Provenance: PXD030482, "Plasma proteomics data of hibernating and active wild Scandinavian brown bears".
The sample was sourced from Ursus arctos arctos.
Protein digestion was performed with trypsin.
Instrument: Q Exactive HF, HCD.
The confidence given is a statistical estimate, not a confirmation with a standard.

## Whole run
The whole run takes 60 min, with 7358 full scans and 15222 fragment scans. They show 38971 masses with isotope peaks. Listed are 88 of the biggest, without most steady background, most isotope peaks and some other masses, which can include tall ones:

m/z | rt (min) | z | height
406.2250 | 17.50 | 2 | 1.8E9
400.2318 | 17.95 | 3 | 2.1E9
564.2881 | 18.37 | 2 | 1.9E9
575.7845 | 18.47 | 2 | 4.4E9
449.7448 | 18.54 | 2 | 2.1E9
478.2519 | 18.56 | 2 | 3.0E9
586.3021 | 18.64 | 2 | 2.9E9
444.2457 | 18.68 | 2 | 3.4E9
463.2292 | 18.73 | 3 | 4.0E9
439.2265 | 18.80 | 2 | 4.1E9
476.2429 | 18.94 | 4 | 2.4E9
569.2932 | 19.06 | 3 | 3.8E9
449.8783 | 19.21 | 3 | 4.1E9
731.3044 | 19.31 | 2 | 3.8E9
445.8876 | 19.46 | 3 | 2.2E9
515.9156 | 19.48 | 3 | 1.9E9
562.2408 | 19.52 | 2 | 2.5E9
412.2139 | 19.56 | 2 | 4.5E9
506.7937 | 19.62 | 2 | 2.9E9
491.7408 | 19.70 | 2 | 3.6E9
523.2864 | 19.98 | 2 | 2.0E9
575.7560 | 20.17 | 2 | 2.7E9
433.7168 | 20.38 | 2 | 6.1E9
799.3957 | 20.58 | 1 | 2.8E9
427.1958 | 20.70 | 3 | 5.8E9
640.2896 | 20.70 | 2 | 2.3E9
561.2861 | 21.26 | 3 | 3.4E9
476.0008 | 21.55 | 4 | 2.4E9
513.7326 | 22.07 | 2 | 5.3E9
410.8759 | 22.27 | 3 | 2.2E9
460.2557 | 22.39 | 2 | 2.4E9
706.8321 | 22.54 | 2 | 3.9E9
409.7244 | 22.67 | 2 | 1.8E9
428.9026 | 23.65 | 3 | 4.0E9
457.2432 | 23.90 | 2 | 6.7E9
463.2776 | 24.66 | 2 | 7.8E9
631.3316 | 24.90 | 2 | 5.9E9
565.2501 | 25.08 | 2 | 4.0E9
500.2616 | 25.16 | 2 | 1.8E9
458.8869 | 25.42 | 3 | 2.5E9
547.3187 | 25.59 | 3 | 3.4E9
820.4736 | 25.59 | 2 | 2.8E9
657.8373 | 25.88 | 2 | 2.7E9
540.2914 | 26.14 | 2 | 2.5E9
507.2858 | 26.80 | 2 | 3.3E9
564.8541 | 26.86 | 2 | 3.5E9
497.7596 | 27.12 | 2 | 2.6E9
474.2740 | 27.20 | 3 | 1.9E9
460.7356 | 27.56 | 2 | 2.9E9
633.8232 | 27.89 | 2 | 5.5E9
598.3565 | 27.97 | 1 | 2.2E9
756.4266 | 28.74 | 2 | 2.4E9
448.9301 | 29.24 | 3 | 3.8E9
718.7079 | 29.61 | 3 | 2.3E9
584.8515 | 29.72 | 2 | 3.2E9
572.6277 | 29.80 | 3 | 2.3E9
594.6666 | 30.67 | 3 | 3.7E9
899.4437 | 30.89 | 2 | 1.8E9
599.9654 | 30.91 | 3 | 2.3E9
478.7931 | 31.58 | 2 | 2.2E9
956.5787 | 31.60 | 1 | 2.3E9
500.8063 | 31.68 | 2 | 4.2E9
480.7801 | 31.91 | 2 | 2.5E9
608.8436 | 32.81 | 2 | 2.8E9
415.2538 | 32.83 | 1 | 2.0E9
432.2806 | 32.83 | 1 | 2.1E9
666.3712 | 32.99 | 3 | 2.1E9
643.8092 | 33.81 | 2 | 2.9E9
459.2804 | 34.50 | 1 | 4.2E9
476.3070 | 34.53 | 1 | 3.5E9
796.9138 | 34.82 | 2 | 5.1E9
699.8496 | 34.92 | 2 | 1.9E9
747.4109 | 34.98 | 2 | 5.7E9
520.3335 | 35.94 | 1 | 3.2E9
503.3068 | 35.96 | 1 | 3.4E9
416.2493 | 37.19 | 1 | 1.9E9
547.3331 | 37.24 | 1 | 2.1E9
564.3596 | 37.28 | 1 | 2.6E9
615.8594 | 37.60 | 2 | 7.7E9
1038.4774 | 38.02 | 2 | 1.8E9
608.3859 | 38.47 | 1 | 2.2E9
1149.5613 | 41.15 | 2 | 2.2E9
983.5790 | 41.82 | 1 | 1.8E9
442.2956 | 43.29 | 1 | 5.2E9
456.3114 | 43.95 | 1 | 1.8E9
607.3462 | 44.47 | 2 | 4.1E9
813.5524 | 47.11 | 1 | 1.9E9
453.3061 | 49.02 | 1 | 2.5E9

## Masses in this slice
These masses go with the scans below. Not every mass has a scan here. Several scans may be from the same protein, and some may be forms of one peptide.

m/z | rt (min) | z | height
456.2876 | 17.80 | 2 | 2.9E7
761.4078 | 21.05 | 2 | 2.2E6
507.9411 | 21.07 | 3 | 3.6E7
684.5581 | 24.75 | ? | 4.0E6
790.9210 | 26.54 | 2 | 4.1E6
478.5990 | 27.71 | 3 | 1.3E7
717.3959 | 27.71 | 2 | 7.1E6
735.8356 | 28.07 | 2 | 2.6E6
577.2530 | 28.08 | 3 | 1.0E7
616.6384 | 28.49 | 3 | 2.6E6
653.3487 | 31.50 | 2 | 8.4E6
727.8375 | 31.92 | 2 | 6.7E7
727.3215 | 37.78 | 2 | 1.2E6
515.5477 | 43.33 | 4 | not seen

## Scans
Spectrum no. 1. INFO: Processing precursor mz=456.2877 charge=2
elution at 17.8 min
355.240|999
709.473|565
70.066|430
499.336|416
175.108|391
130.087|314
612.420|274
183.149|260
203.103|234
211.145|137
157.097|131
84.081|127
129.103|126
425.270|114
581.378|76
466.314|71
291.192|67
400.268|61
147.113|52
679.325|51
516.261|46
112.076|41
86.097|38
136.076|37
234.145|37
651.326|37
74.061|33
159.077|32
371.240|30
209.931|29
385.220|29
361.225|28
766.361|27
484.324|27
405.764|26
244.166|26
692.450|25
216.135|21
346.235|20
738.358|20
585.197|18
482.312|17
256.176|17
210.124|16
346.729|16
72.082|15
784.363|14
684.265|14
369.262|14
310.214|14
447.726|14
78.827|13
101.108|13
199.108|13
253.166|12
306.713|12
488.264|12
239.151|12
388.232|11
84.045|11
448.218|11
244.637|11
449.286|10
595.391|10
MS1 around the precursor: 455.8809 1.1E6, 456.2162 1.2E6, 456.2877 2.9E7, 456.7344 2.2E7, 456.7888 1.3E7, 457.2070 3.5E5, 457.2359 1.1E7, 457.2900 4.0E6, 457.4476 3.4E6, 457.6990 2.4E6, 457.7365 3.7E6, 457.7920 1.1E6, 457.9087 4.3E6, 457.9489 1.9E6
Possible peptides:
- TTPLVRPK	99%
Protein: Chemokine interleukin-8-like domain-containing protein (A0A452QBK6, Ursus americanus)
Ion assignments:
P immonium 70.066
V immonium 72.082
a1 74.061
K-NH3 immonium 84.081
L/I immonium 86.097
K immonium 101.108
y1-H2O 129.103
y1-NH3 130.087
y1 147.113
a2 175.108
PL-CO internal 183.149
TP internal 199.108
b2 203.103
PL internal 211.145
y2 244.166
VR internal 256.176
y5(2+) 306.713
PLV internal 310.214
y6-NH3(2+) 346.729
y6(2+) 355.240
LVR internal 369.262
y3 400.268
y7(2+) 405.764
PLVR internal 466.314
y4-NH3 482.312
y4 499.336
y5-NH3 595.391
y5 612.420
y6-NH3 692.450
y6 709.473
Likely co-fragmented peptide: IRDMYSK (2+), giving y2 234.145, b3 385.220, b4 516.261, b5 679.325, b6 766.361

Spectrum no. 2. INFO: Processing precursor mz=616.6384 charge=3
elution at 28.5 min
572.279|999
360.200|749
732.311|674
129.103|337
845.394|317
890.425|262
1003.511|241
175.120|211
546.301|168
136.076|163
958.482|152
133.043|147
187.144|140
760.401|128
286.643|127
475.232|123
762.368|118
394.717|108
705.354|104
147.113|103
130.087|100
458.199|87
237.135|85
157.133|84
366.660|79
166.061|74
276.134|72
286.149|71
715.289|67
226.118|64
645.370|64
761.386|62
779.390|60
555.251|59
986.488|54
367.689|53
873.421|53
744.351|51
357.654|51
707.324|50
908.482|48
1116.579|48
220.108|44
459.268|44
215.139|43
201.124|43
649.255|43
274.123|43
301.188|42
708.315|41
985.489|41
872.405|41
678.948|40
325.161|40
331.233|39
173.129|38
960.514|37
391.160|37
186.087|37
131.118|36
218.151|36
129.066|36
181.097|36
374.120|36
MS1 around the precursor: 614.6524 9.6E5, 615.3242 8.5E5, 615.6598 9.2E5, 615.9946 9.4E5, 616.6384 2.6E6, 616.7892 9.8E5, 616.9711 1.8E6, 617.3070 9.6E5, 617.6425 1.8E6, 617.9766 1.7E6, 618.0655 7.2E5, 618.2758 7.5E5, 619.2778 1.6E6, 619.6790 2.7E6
Possible peptides:
- LKEEDFQLLC[Carbamidomethyl]PDGQR	95%
Protein: a variant or close relative of Serotransferrin (TF, A0A452RUE7, Ursus americanus)
Ion assignments:
C(cam) immonium 133.043
y1 175.120
GQ internal 186.087
LC[Carbamidomethyl] internal 274.123
FQ internal 276.134
y2-NH3 286.149
y5(2+) 286.643
y6-H2O(2+) 357.654
y3 360.200
y6(2+) 366.660
EED internal 374.120
DFQ internal 391.160
y4-NH3 458.199
y4 475.232
y5-NH3 555.251
y5 572.279
y6-NH3 715.289
y6 732.311
b6-H2O 744.351
b6 762.368
y7 845.394
b7-H2O 872.405
b7 890.425
y8 958.482
b8-H2O 985.489
b8-NH3 986.488
b8 1003.511

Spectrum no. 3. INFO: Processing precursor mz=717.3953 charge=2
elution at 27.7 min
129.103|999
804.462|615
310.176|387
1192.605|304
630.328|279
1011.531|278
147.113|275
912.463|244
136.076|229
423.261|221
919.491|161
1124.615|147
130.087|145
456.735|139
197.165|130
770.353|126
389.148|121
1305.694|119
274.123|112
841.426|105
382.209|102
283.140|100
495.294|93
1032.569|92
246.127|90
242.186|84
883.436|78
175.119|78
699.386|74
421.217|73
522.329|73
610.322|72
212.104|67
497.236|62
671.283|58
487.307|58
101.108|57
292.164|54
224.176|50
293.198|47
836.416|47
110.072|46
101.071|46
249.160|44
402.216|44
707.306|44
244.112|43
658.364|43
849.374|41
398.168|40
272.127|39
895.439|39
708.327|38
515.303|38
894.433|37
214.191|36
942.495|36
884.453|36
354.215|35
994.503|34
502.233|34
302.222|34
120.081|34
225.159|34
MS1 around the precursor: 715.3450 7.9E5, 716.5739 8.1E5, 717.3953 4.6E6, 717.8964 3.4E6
Possible peptides:
- KIC[Carbamidomethyl]LDPNAVLYK	99%
Protein: Chemokine interleukin-8-like domain-containing protein (A0A452QBK6, Ursus americanus)
Ion assignments:
a1 101.108
y1-H2O 129.103
y1-NH3 130.087
Y immonium 136.076
y1 147.113
PN internal 212.104
a2 214.191
b2-H2O 224.176
b2-NH3 225.159
b2 242.186
IC[Carbamidomethyl]-CO internal 246.127
IC[Carbamidomethyl] internal 274.123
PNA internal 283.140
y2-H2O 292.164
y2 310.176
PNAV internal 382.209
C[Carbamidomethyl]LD internal 389.148
DPNA internal 398.168
b3 402.216
b7(2+) 421.217
y3 423.261
b8(2+) 456.735
a4 487.307
PNAVL internal 495.294
IC[Carbamidomethyl]LD internal 502.233
b4 515.303
y4 522.329
b5 630.328
y7 804.462
b7 841.426
b8-NH3 895.439
b8 912.463
y8 919.491
b9-NH3 994.503
b9 1011.531
y9 1032.569
b10 1124.615
y10 1192.605
y11 1305.694

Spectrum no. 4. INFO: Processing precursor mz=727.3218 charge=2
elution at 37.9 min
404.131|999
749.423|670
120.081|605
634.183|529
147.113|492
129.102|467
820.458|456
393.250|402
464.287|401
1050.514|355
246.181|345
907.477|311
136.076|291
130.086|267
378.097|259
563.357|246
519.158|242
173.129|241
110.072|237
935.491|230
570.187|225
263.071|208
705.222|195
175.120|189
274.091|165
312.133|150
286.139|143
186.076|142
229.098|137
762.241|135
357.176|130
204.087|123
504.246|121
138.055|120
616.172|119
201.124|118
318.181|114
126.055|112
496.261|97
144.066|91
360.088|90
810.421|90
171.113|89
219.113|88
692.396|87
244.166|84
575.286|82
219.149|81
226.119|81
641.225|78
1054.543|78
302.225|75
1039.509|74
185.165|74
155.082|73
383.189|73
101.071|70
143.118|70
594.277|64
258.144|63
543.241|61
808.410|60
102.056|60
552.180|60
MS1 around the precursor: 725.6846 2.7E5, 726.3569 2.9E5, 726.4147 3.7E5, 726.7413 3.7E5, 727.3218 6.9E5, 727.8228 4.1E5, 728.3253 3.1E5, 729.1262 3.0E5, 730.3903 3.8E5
Possible peptides:
- C[Pyro-carbamidomethyl]LM[Oxidation]DDAGEVAFVK	75%
Protein: Serotransferrin (TF, A0A452RUE7, Ursus americanus), if the peptide is right
Ion assignments:
E immonium 102.056
F immonium 120.081
y1-H2O 129.102
y1-NH3 130.086
VA-CO internal 143.118
y1 147.113
VA internal 171.113
AF internal 219.113
a2 229.098
y2 246.181
M[Oxidation]D internal 263.071
GEV internal 286.139
VAF internal 318.181
AGEV internal 357.176
M[Oxidation]DD internal 378.097
y3 393.250
b3 404.131
y4 464.287
b4 519.158
y5 563.357
b5-CH4SO 570.187
b5-H2O 616.172
b5 634.183
b6-CH4SO 641.225
y6 692.396
b6 705.222
y7 749.423
b7 762.241
y8 820.458
y9 935.491
y10 1050.514

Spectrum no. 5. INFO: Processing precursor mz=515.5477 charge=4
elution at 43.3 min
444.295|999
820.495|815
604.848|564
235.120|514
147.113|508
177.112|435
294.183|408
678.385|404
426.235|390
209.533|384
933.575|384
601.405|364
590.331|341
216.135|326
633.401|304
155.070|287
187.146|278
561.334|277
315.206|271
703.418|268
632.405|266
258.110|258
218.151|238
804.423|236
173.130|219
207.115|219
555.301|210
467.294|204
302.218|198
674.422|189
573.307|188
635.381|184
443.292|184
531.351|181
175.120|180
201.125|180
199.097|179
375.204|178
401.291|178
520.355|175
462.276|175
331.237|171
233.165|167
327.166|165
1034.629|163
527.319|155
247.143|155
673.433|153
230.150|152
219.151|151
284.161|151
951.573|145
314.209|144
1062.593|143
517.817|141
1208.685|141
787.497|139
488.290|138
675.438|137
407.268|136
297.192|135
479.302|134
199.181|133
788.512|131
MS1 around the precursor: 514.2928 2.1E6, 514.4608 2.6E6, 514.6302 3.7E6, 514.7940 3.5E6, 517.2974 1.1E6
Possible peptides:
- SKVFQLFSSTLGKDLLFK as its M+1 isotope	99%
Protein: Serotransferrin (TF, A0A452RUE7, Ursus americanus)
Ion assignments:
y1 147.113
b2 216.135
y2 294.183
b3-H2O 297.192
b3 315.206
VFQ internal 375.204
y3 407.268
b4 462.276
y8(2+) 467.294
VFQL internal 488.290
y9(2+) 517.817
y4 520.355
y10(2+) 561.334
b5-NH3 573.307
b5 590.331
y11(2+) 604.848
y5 635.381
y12(2+) 678.385
b6 703.418
y7 820.495
y8 933.575
y9 1034.629
y11 1208.685

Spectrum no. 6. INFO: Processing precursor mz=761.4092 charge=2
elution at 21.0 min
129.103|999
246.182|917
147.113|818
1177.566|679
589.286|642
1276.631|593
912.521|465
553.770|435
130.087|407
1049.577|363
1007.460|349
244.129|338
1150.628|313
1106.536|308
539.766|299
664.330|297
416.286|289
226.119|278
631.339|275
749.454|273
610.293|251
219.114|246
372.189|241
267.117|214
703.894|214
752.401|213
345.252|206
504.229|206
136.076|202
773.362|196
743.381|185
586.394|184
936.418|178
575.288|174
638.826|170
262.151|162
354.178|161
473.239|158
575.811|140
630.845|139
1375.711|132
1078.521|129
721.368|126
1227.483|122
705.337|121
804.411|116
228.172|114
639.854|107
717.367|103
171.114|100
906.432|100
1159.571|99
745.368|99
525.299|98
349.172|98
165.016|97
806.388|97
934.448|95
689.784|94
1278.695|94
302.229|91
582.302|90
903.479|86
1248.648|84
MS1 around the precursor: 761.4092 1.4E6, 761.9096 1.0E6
Possible peptides:
- DKQTHYYAVAVVK	99%
Protein: Serotransferrin (TF, A0A452RUE7, Ursus americanus)
Ion assignments:
y1-H2O 129.103
y1-NH3 130.087
Y immonium 136.076
y1 147.113
AV internal 171.114
b2-H2O 226.119
y2-H2O 228.172
b2 244.129
y2 246.182
y3 345.252
b3-H2O 354.178
b3 372.189
y4 416.286
b4 473.239
b8(2+) 504.229
y9(2+) 525.299
b9(2+) 553.770
y10(2+) 575.811
a5 582.302
y6 586.394
b10(2+) 589.286
b5 610.293
y11-H2O(2+) 630.845
y11-NH3(2+) 631.339
b11(2+) 638.826
y11(2+) 639.854
y12(2+) 703.894
a6 745.368
y7 749.454
parent-H2O(2+) 752.401
b6 773.362
y8 912.521
b7 936.418
b8 1007.460
y9 1049.577
b9 1106.536
y10 1150.628
b10-H2O 1159.571
b10 1177.566
b11 1276.631
y11 1278.695
b12 1375.711

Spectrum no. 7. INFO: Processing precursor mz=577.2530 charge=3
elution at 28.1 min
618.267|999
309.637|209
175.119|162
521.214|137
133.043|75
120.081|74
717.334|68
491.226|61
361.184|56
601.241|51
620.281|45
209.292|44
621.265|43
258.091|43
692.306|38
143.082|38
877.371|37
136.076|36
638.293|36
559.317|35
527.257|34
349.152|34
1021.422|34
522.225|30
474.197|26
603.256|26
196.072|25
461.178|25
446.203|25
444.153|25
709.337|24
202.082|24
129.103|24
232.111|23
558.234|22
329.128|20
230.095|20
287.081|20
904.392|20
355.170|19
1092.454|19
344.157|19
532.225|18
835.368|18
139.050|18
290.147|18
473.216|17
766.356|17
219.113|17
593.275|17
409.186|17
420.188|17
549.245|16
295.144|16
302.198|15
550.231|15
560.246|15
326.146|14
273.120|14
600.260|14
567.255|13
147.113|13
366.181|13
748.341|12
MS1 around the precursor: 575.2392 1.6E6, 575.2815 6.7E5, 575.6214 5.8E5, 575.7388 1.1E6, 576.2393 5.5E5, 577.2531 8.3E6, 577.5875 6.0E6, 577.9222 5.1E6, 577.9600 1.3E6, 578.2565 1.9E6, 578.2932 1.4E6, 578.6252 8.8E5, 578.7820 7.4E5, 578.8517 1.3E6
Possible peptides:
- AASNFFAGSC[Carbamidomethyl]VPC[Carbamidomethyl]ADR	99%
Protein: Serotransferrin (TF, A0A452RUE7, Ursus americanus)
Ion assignments:
F immonium 120.081
C(cam) immonium 133.043
b2 143.082
y1 175.119
SN internal 202.082
FA internal 219.113
PC[Carbamidomethyl]-CO internal 230.095
PC[Carbamidomethyl] internal 258.091
y2-NH3 273.120
y2 290.147
FF internal 295.144
y5(2+) 309.637
b4-H2O 326.146
PC[Carbamidomethyl]A internal 329.128
b4 344.157
SNF internal 349.152
y3 361.184
FFA internal 366.181
NFF internal 409.186
ASNF internal 420.188
PC[Carbamidomethyl]AD internal 444.153
b5-H2O 473.216
b5-NH3 474.197
b5 491.226
y4 521.214
y5-H2O 600.260
y5-NH3 601.241
y5 618.267
b6-H2O 620.281
b6-NH3 621.265
b6 638.293
b7-NH3 692.306
b7 709.337
y6 717.334
b8-H2O 748.341
b8 766.356
b9-H2O 835.368
y7 877.371
y9 1021.422
y10 1092.454

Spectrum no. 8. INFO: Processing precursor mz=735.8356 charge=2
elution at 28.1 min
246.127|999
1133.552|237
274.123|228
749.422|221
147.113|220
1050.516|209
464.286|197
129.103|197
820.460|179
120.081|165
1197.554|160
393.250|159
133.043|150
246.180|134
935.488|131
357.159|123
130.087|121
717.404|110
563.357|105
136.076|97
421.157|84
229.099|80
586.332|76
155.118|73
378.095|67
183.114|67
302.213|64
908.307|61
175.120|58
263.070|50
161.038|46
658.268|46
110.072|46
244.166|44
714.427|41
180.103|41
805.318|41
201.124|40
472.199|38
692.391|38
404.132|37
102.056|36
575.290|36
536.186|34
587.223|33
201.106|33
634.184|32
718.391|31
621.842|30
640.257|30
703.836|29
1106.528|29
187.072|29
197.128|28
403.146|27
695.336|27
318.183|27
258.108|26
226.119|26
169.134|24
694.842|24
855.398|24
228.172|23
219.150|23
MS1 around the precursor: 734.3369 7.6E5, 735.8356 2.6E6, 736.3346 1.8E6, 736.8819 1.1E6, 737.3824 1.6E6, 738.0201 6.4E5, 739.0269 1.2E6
Possible peptides:
- C[Carbamidomethyl]LM[Oxidation]DDAGEVAFVK	99%
Protein: Serotransferrin (TF, A0A452RUE7, Ursus americanus)
Ion assignments:
E immonium 102.056
F immonium 120.081
y1-H2O 129.103
y1-NH3 130.087
a1 133.043
y1 147.113
DA internal 187.072
y2-H2O 228.172
a2 246.127
y2 246.180
AGE internal 258.108
M[Oxidation]D internal 263.070
b2 274.123
VAF internal 318.183
b3-CH4SO 357.159
M[Oxidation]DD internal 378.095
y3 393.250
b3-H2O 403.146
b3 421.157
y4 464.286
b4 536.186
y5 563.357
y6 692.391
parent-CH4SO(2+) 703.836
y7 749.422
y8 820.460
b8 908.307
y9 935.488
y10 1050.516
y11-CH4SO 1133.552
y11 1197.554

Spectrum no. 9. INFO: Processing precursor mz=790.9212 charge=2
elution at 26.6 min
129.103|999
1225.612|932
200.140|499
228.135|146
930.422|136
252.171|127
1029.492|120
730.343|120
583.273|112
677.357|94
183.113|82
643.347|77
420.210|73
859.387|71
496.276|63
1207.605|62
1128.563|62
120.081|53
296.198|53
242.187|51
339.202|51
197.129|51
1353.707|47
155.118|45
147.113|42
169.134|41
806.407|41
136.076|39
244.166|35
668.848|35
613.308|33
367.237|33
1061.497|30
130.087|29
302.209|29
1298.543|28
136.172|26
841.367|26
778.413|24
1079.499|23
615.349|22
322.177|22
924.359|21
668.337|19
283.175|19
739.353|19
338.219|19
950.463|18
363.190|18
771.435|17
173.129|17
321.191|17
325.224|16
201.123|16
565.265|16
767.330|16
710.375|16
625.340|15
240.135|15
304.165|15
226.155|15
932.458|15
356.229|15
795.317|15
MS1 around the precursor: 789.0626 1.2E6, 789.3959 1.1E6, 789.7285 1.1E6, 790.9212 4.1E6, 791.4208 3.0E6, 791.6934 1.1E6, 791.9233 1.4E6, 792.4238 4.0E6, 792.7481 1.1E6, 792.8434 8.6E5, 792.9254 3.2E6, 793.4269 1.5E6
Possible peptides:
- NLKPVVAEFYGSEK	99%
Protein: Serotransferrin (TF, A0A452RUE7, Ursus americanus)
Ion assignments:
F immonium 120.081
y1-H2O 129.103
y1-NH3 130.087
Y immonium 136.076
y1 147.113
PV-CO internal 169.134
PV internal 197.129
a2 200.140
KP internal 226.155
b2 228.135
LK internal 242.187
PVV internal 296.198
KPV internal 325.224
b3-H2O 338.219
b3-NH3 339.202
b3 356.229
y3 363.190
PVVA internal 367.237
y4 420.210
PVVAE internal 496.276
y5-H2O 565.265
y5 583.273
y11(2+) 613.308
PVVAEF internal 643.347
y12-NH3(2+) 668.848
y12(2+) 677.357
y6 730.343
y7-H2O 841.367
y7 859.387
y8 930.422
y9 1029.492
y10 1128.563
y11-H2O 1207.605
y11 1225.612
y12 1353.707

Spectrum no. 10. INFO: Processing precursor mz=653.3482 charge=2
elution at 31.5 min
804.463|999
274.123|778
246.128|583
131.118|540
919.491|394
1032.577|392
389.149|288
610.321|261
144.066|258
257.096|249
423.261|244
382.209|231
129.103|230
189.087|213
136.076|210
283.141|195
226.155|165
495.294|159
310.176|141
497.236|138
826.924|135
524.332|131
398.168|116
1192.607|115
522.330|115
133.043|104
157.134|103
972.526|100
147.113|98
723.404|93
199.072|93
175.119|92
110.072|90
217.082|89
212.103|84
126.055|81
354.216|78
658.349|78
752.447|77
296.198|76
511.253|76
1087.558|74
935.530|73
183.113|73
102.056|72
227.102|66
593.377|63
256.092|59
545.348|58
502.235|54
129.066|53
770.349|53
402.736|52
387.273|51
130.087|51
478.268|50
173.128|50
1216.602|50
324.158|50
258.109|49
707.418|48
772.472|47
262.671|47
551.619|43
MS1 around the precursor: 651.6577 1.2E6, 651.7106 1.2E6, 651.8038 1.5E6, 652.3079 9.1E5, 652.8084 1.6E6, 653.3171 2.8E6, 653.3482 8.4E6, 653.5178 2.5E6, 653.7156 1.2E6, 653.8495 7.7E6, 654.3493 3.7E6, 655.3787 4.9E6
Relative to scan 3, this peptide measures about 128.09 Da lighter. The peaks in common include that scan's y1, y2, y3, y4, y7, y8, y9 and y10. Shifted by that mass: scan 3's b3 to 274.123 (b2 here), b5 to 502.235 (b4 here).
Possible peptides:
- IC[Carbamidomethyl]LDPNAVLYK	99%
Protein: Chemokine interleukin-8-like domain-containing protein (A0A452QBK6, Ursus americanus)
Ion assignments:
y1-H2O 129.103
y1-NH3 130.087
C(cam) immonium 133.043
Y immonium 136.076
y1 147.113
PN internal 212.103
a2 246.128
b2 274.123
PNA internal 283.141
y2 310.176
PNAV internal 382.209
C[Carbamidomethyl]LD internal 389.149
DPNA internal 398.168
y7(2+) 402.736
y3 423.261
PNAVL internal 495.294
b4 502.235
y4 522.330
y7 804.463
y8 919.491
y9 1032.577
y10 1192.607

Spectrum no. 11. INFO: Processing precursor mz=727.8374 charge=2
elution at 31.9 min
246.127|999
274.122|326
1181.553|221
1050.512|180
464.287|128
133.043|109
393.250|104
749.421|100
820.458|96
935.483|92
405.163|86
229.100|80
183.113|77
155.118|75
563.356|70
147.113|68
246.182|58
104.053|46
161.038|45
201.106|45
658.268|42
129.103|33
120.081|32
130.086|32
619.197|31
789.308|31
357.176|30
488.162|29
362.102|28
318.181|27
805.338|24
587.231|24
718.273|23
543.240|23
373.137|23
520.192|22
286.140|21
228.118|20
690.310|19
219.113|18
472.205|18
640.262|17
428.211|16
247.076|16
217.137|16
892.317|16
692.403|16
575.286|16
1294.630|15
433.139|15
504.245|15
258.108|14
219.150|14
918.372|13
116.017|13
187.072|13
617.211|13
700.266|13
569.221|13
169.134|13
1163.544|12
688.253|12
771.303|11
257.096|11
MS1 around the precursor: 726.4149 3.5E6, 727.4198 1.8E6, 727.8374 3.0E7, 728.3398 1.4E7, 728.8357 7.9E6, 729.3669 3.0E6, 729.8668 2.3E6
Against scan 8, the neutral mass is about 16.00 Da lighter. The peaks in common include scan 8's y3, y4, y5, y6, y7, y8, y9 and y10. Moved by the same mass: scan 8's b3 to 405.163, b4 to 520.192, b8 to 892.317, y11 to 1181.553.
Possible peptides:
- C[Carbamidomethyl]LMDDAGEVAFVK	99%
Protein: Serotransferrin (TF, A0A452RUE7, Ursus americanus)
Ion assignments:
M immonium 104.053
F immonium 120.081
y1-H2O 129.103
y1-NH3 130.086
a1 133.043
y1 147.113
DA internal 187.072
AF internal 219.113
a2 246.127
y2 246.182
MD internal 247.076
AGE internal 258.108
b2 274.122
GEV internal 286.140
VAF internal 318.181
AGEV internal 357.176
MDD internal 362.102
DAGE internal 373.137
y3 393.250
b3 405.163
MDDA internal 433.139
y4 464.287
b4 520.192
y5 563.356
b5-H2O 617.211
y6 692.403
y7 749.421
y8 820.458
b8 892.317
y9 935.483
y10 1050.512
y11-H2O 1163.544
y11 1181.553
y12 1294.630

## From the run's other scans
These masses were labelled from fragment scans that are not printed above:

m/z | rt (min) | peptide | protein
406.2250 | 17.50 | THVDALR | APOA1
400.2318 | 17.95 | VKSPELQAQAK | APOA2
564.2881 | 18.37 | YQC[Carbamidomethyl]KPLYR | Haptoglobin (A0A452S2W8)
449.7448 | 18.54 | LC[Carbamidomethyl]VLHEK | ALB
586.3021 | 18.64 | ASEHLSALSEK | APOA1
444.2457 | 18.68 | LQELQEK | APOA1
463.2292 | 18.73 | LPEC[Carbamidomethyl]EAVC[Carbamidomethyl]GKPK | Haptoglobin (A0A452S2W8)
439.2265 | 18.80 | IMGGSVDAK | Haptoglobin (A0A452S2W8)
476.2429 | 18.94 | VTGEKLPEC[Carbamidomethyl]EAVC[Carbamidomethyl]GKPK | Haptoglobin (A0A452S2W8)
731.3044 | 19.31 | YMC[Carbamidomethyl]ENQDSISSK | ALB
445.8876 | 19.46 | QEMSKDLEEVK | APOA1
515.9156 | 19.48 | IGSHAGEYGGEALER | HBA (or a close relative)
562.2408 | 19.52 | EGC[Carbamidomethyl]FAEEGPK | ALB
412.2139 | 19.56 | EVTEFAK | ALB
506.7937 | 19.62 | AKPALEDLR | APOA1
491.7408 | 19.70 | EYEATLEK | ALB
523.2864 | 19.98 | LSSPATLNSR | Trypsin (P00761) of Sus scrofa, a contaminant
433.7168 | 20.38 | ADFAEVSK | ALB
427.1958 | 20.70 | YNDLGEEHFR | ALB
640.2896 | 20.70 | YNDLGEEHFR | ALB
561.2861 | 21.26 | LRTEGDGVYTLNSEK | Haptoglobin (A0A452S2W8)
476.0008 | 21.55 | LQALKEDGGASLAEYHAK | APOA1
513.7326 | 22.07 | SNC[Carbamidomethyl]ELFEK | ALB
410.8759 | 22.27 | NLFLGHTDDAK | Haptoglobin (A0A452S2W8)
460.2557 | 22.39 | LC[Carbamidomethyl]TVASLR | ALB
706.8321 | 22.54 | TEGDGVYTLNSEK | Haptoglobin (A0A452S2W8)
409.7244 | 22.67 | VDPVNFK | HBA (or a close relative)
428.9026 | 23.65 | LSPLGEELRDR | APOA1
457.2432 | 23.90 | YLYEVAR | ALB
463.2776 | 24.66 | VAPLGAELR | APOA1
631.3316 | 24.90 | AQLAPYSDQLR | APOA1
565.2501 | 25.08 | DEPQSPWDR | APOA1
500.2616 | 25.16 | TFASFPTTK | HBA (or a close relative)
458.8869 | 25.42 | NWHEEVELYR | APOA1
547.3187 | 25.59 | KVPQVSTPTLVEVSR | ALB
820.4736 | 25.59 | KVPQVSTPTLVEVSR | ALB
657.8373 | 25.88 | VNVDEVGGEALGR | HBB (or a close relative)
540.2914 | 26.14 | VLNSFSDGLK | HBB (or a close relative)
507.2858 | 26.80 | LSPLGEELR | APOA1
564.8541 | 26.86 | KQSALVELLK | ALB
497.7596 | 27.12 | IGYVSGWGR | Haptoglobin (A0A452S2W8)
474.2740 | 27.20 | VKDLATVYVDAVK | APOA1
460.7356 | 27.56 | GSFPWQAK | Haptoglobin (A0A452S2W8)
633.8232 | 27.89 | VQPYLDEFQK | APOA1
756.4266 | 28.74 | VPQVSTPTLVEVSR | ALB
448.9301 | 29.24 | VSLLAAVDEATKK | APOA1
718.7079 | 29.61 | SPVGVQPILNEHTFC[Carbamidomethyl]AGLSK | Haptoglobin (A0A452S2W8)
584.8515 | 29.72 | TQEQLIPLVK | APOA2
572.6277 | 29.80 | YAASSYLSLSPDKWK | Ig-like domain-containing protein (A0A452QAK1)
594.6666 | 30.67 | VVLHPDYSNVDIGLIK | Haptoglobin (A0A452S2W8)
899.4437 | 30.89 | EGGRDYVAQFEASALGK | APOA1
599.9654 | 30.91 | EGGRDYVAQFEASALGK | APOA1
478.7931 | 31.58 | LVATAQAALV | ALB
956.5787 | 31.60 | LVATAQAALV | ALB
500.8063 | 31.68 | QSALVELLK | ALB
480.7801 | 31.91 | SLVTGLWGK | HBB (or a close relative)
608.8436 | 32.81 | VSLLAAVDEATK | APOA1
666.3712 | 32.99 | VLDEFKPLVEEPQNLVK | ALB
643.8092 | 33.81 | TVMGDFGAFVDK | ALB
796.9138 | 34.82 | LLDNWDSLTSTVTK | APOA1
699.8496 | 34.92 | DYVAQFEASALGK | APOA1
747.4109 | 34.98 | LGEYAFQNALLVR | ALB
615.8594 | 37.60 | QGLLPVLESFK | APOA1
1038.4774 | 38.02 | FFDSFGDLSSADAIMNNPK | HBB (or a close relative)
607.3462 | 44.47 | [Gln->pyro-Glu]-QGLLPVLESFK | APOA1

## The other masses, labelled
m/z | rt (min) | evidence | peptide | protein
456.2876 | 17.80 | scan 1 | TTPLVRPK | Chemokine interleukin-8-like domain-containing protein (A0A452QBK6)
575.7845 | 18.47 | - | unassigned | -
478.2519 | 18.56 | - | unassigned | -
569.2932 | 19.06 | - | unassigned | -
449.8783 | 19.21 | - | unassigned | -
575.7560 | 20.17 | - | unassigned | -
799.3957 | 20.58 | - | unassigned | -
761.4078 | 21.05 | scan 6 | DKQTHYYAVAVVK | Serotransferrin (A0A452RUE7)
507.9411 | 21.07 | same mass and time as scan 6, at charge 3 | DKQTHYYAVAVVK | Serotransferrin (A0A452RUE7)
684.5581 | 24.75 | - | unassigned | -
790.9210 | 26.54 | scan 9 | NLKPVVAEFYGSEK | Serotransferrin (A0A452RUE7)
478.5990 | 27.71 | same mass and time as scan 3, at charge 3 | KIC[Carbamidomethyl]LDPNAVLYK | Chemokine interleukin-8-like domain-containing protein (A0A452QBK6)
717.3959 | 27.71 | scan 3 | KIC[Carbamidomethyl]LDPNAVLYK | Chemokine interleukin-8-like domain-containing protein (A0A452QBK6)
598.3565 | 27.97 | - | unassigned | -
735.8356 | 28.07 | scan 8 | C[Carbamidomethyl]LM[Oxidation]DDAGEVAFVK | Serotransferrin (A0A452RUE7)
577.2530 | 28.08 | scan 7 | AASNFFAGSC[Carbamidomethyl]VPC[Carbamidomethyl]ADR | Serotransferrin (A0A452RUE7)
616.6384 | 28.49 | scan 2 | LKEEDFQLLC[Carbamidomethyl]PDGQR | a variant or close relative of Serotransferrin (A0A452RUE7)
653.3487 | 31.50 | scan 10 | IC[Carbamidomethyl]LDPNAVLYK | Chemokine interleukin-8-like domain-containing protein (A0A452QBK6)
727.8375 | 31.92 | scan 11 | C[Carbamidomethyl]LMDDAGEVAFVK | Serotransferrin (A0A452RUE7)
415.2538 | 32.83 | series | probably an ethoxylated polymer, in a series 44.026 Da apart in neutral mass | -
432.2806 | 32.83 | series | probably an ethoxylated polymer, in a series 44.026 Da apart in neutral mass | -
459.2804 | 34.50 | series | probably an ethoxylated polymer, in a series 44.026 Da apart in neutral mass | -
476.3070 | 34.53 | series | probably an ethoxylated polymer, in a series 44.026 Da apart in neutral mass | -
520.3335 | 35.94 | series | probably an ethoxylated polymer, in a series 44.026 Da apart in neutral mass | -
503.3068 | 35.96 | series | probably an ethoxylated polymer, in a series 44.026 Da apart in neutral mass | -
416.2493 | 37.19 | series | probably an ethoxylated polymer, in a series 44.026 Da apart in neutral mass | -
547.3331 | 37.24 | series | probably an ethoxylated polymer, in a series 44.026 Da apart in neutral mass | -
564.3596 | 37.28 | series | probably an ethoxylated polymer, in a series 44.026 Da apart in neutral mass | -
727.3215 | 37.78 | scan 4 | C[Pyro-carbamidomethyl]LM[Oxidation]DDAGEVAFVK (uncertain) | Serotransferrin (A0A452RUE7), if the peptide is right
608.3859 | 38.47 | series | probably an ethoxylated polymer, in a series 44.026 Da apart in neutral mass | -
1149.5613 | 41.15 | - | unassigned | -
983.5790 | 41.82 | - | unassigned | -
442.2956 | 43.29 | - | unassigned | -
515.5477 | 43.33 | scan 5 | SKVFQLFSSTLGKDLLFK as its M+1 isotope | Serotransferrin (A0A452RUE7)
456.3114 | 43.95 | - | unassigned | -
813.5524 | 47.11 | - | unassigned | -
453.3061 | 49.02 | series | probably an ethoxylated polymer, in a series 44.026 Da apart in neutral mass | -

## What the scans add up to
- Scans 1, 3 and 10: 3 peptides of Chemokine interleukin-8-like domain-containing protein (A0A452QBK6, Ursus americanus). These scans cover residues 41-48 and 104-115 of its 124 residues.
- Scans 2, 5, 6, 7, 8, 9 and 11: 6 peptides of Serotransferrin (TF, A0A452RUE7, Ursus americanus) or of its close relatives. Scan 4 may belong here too.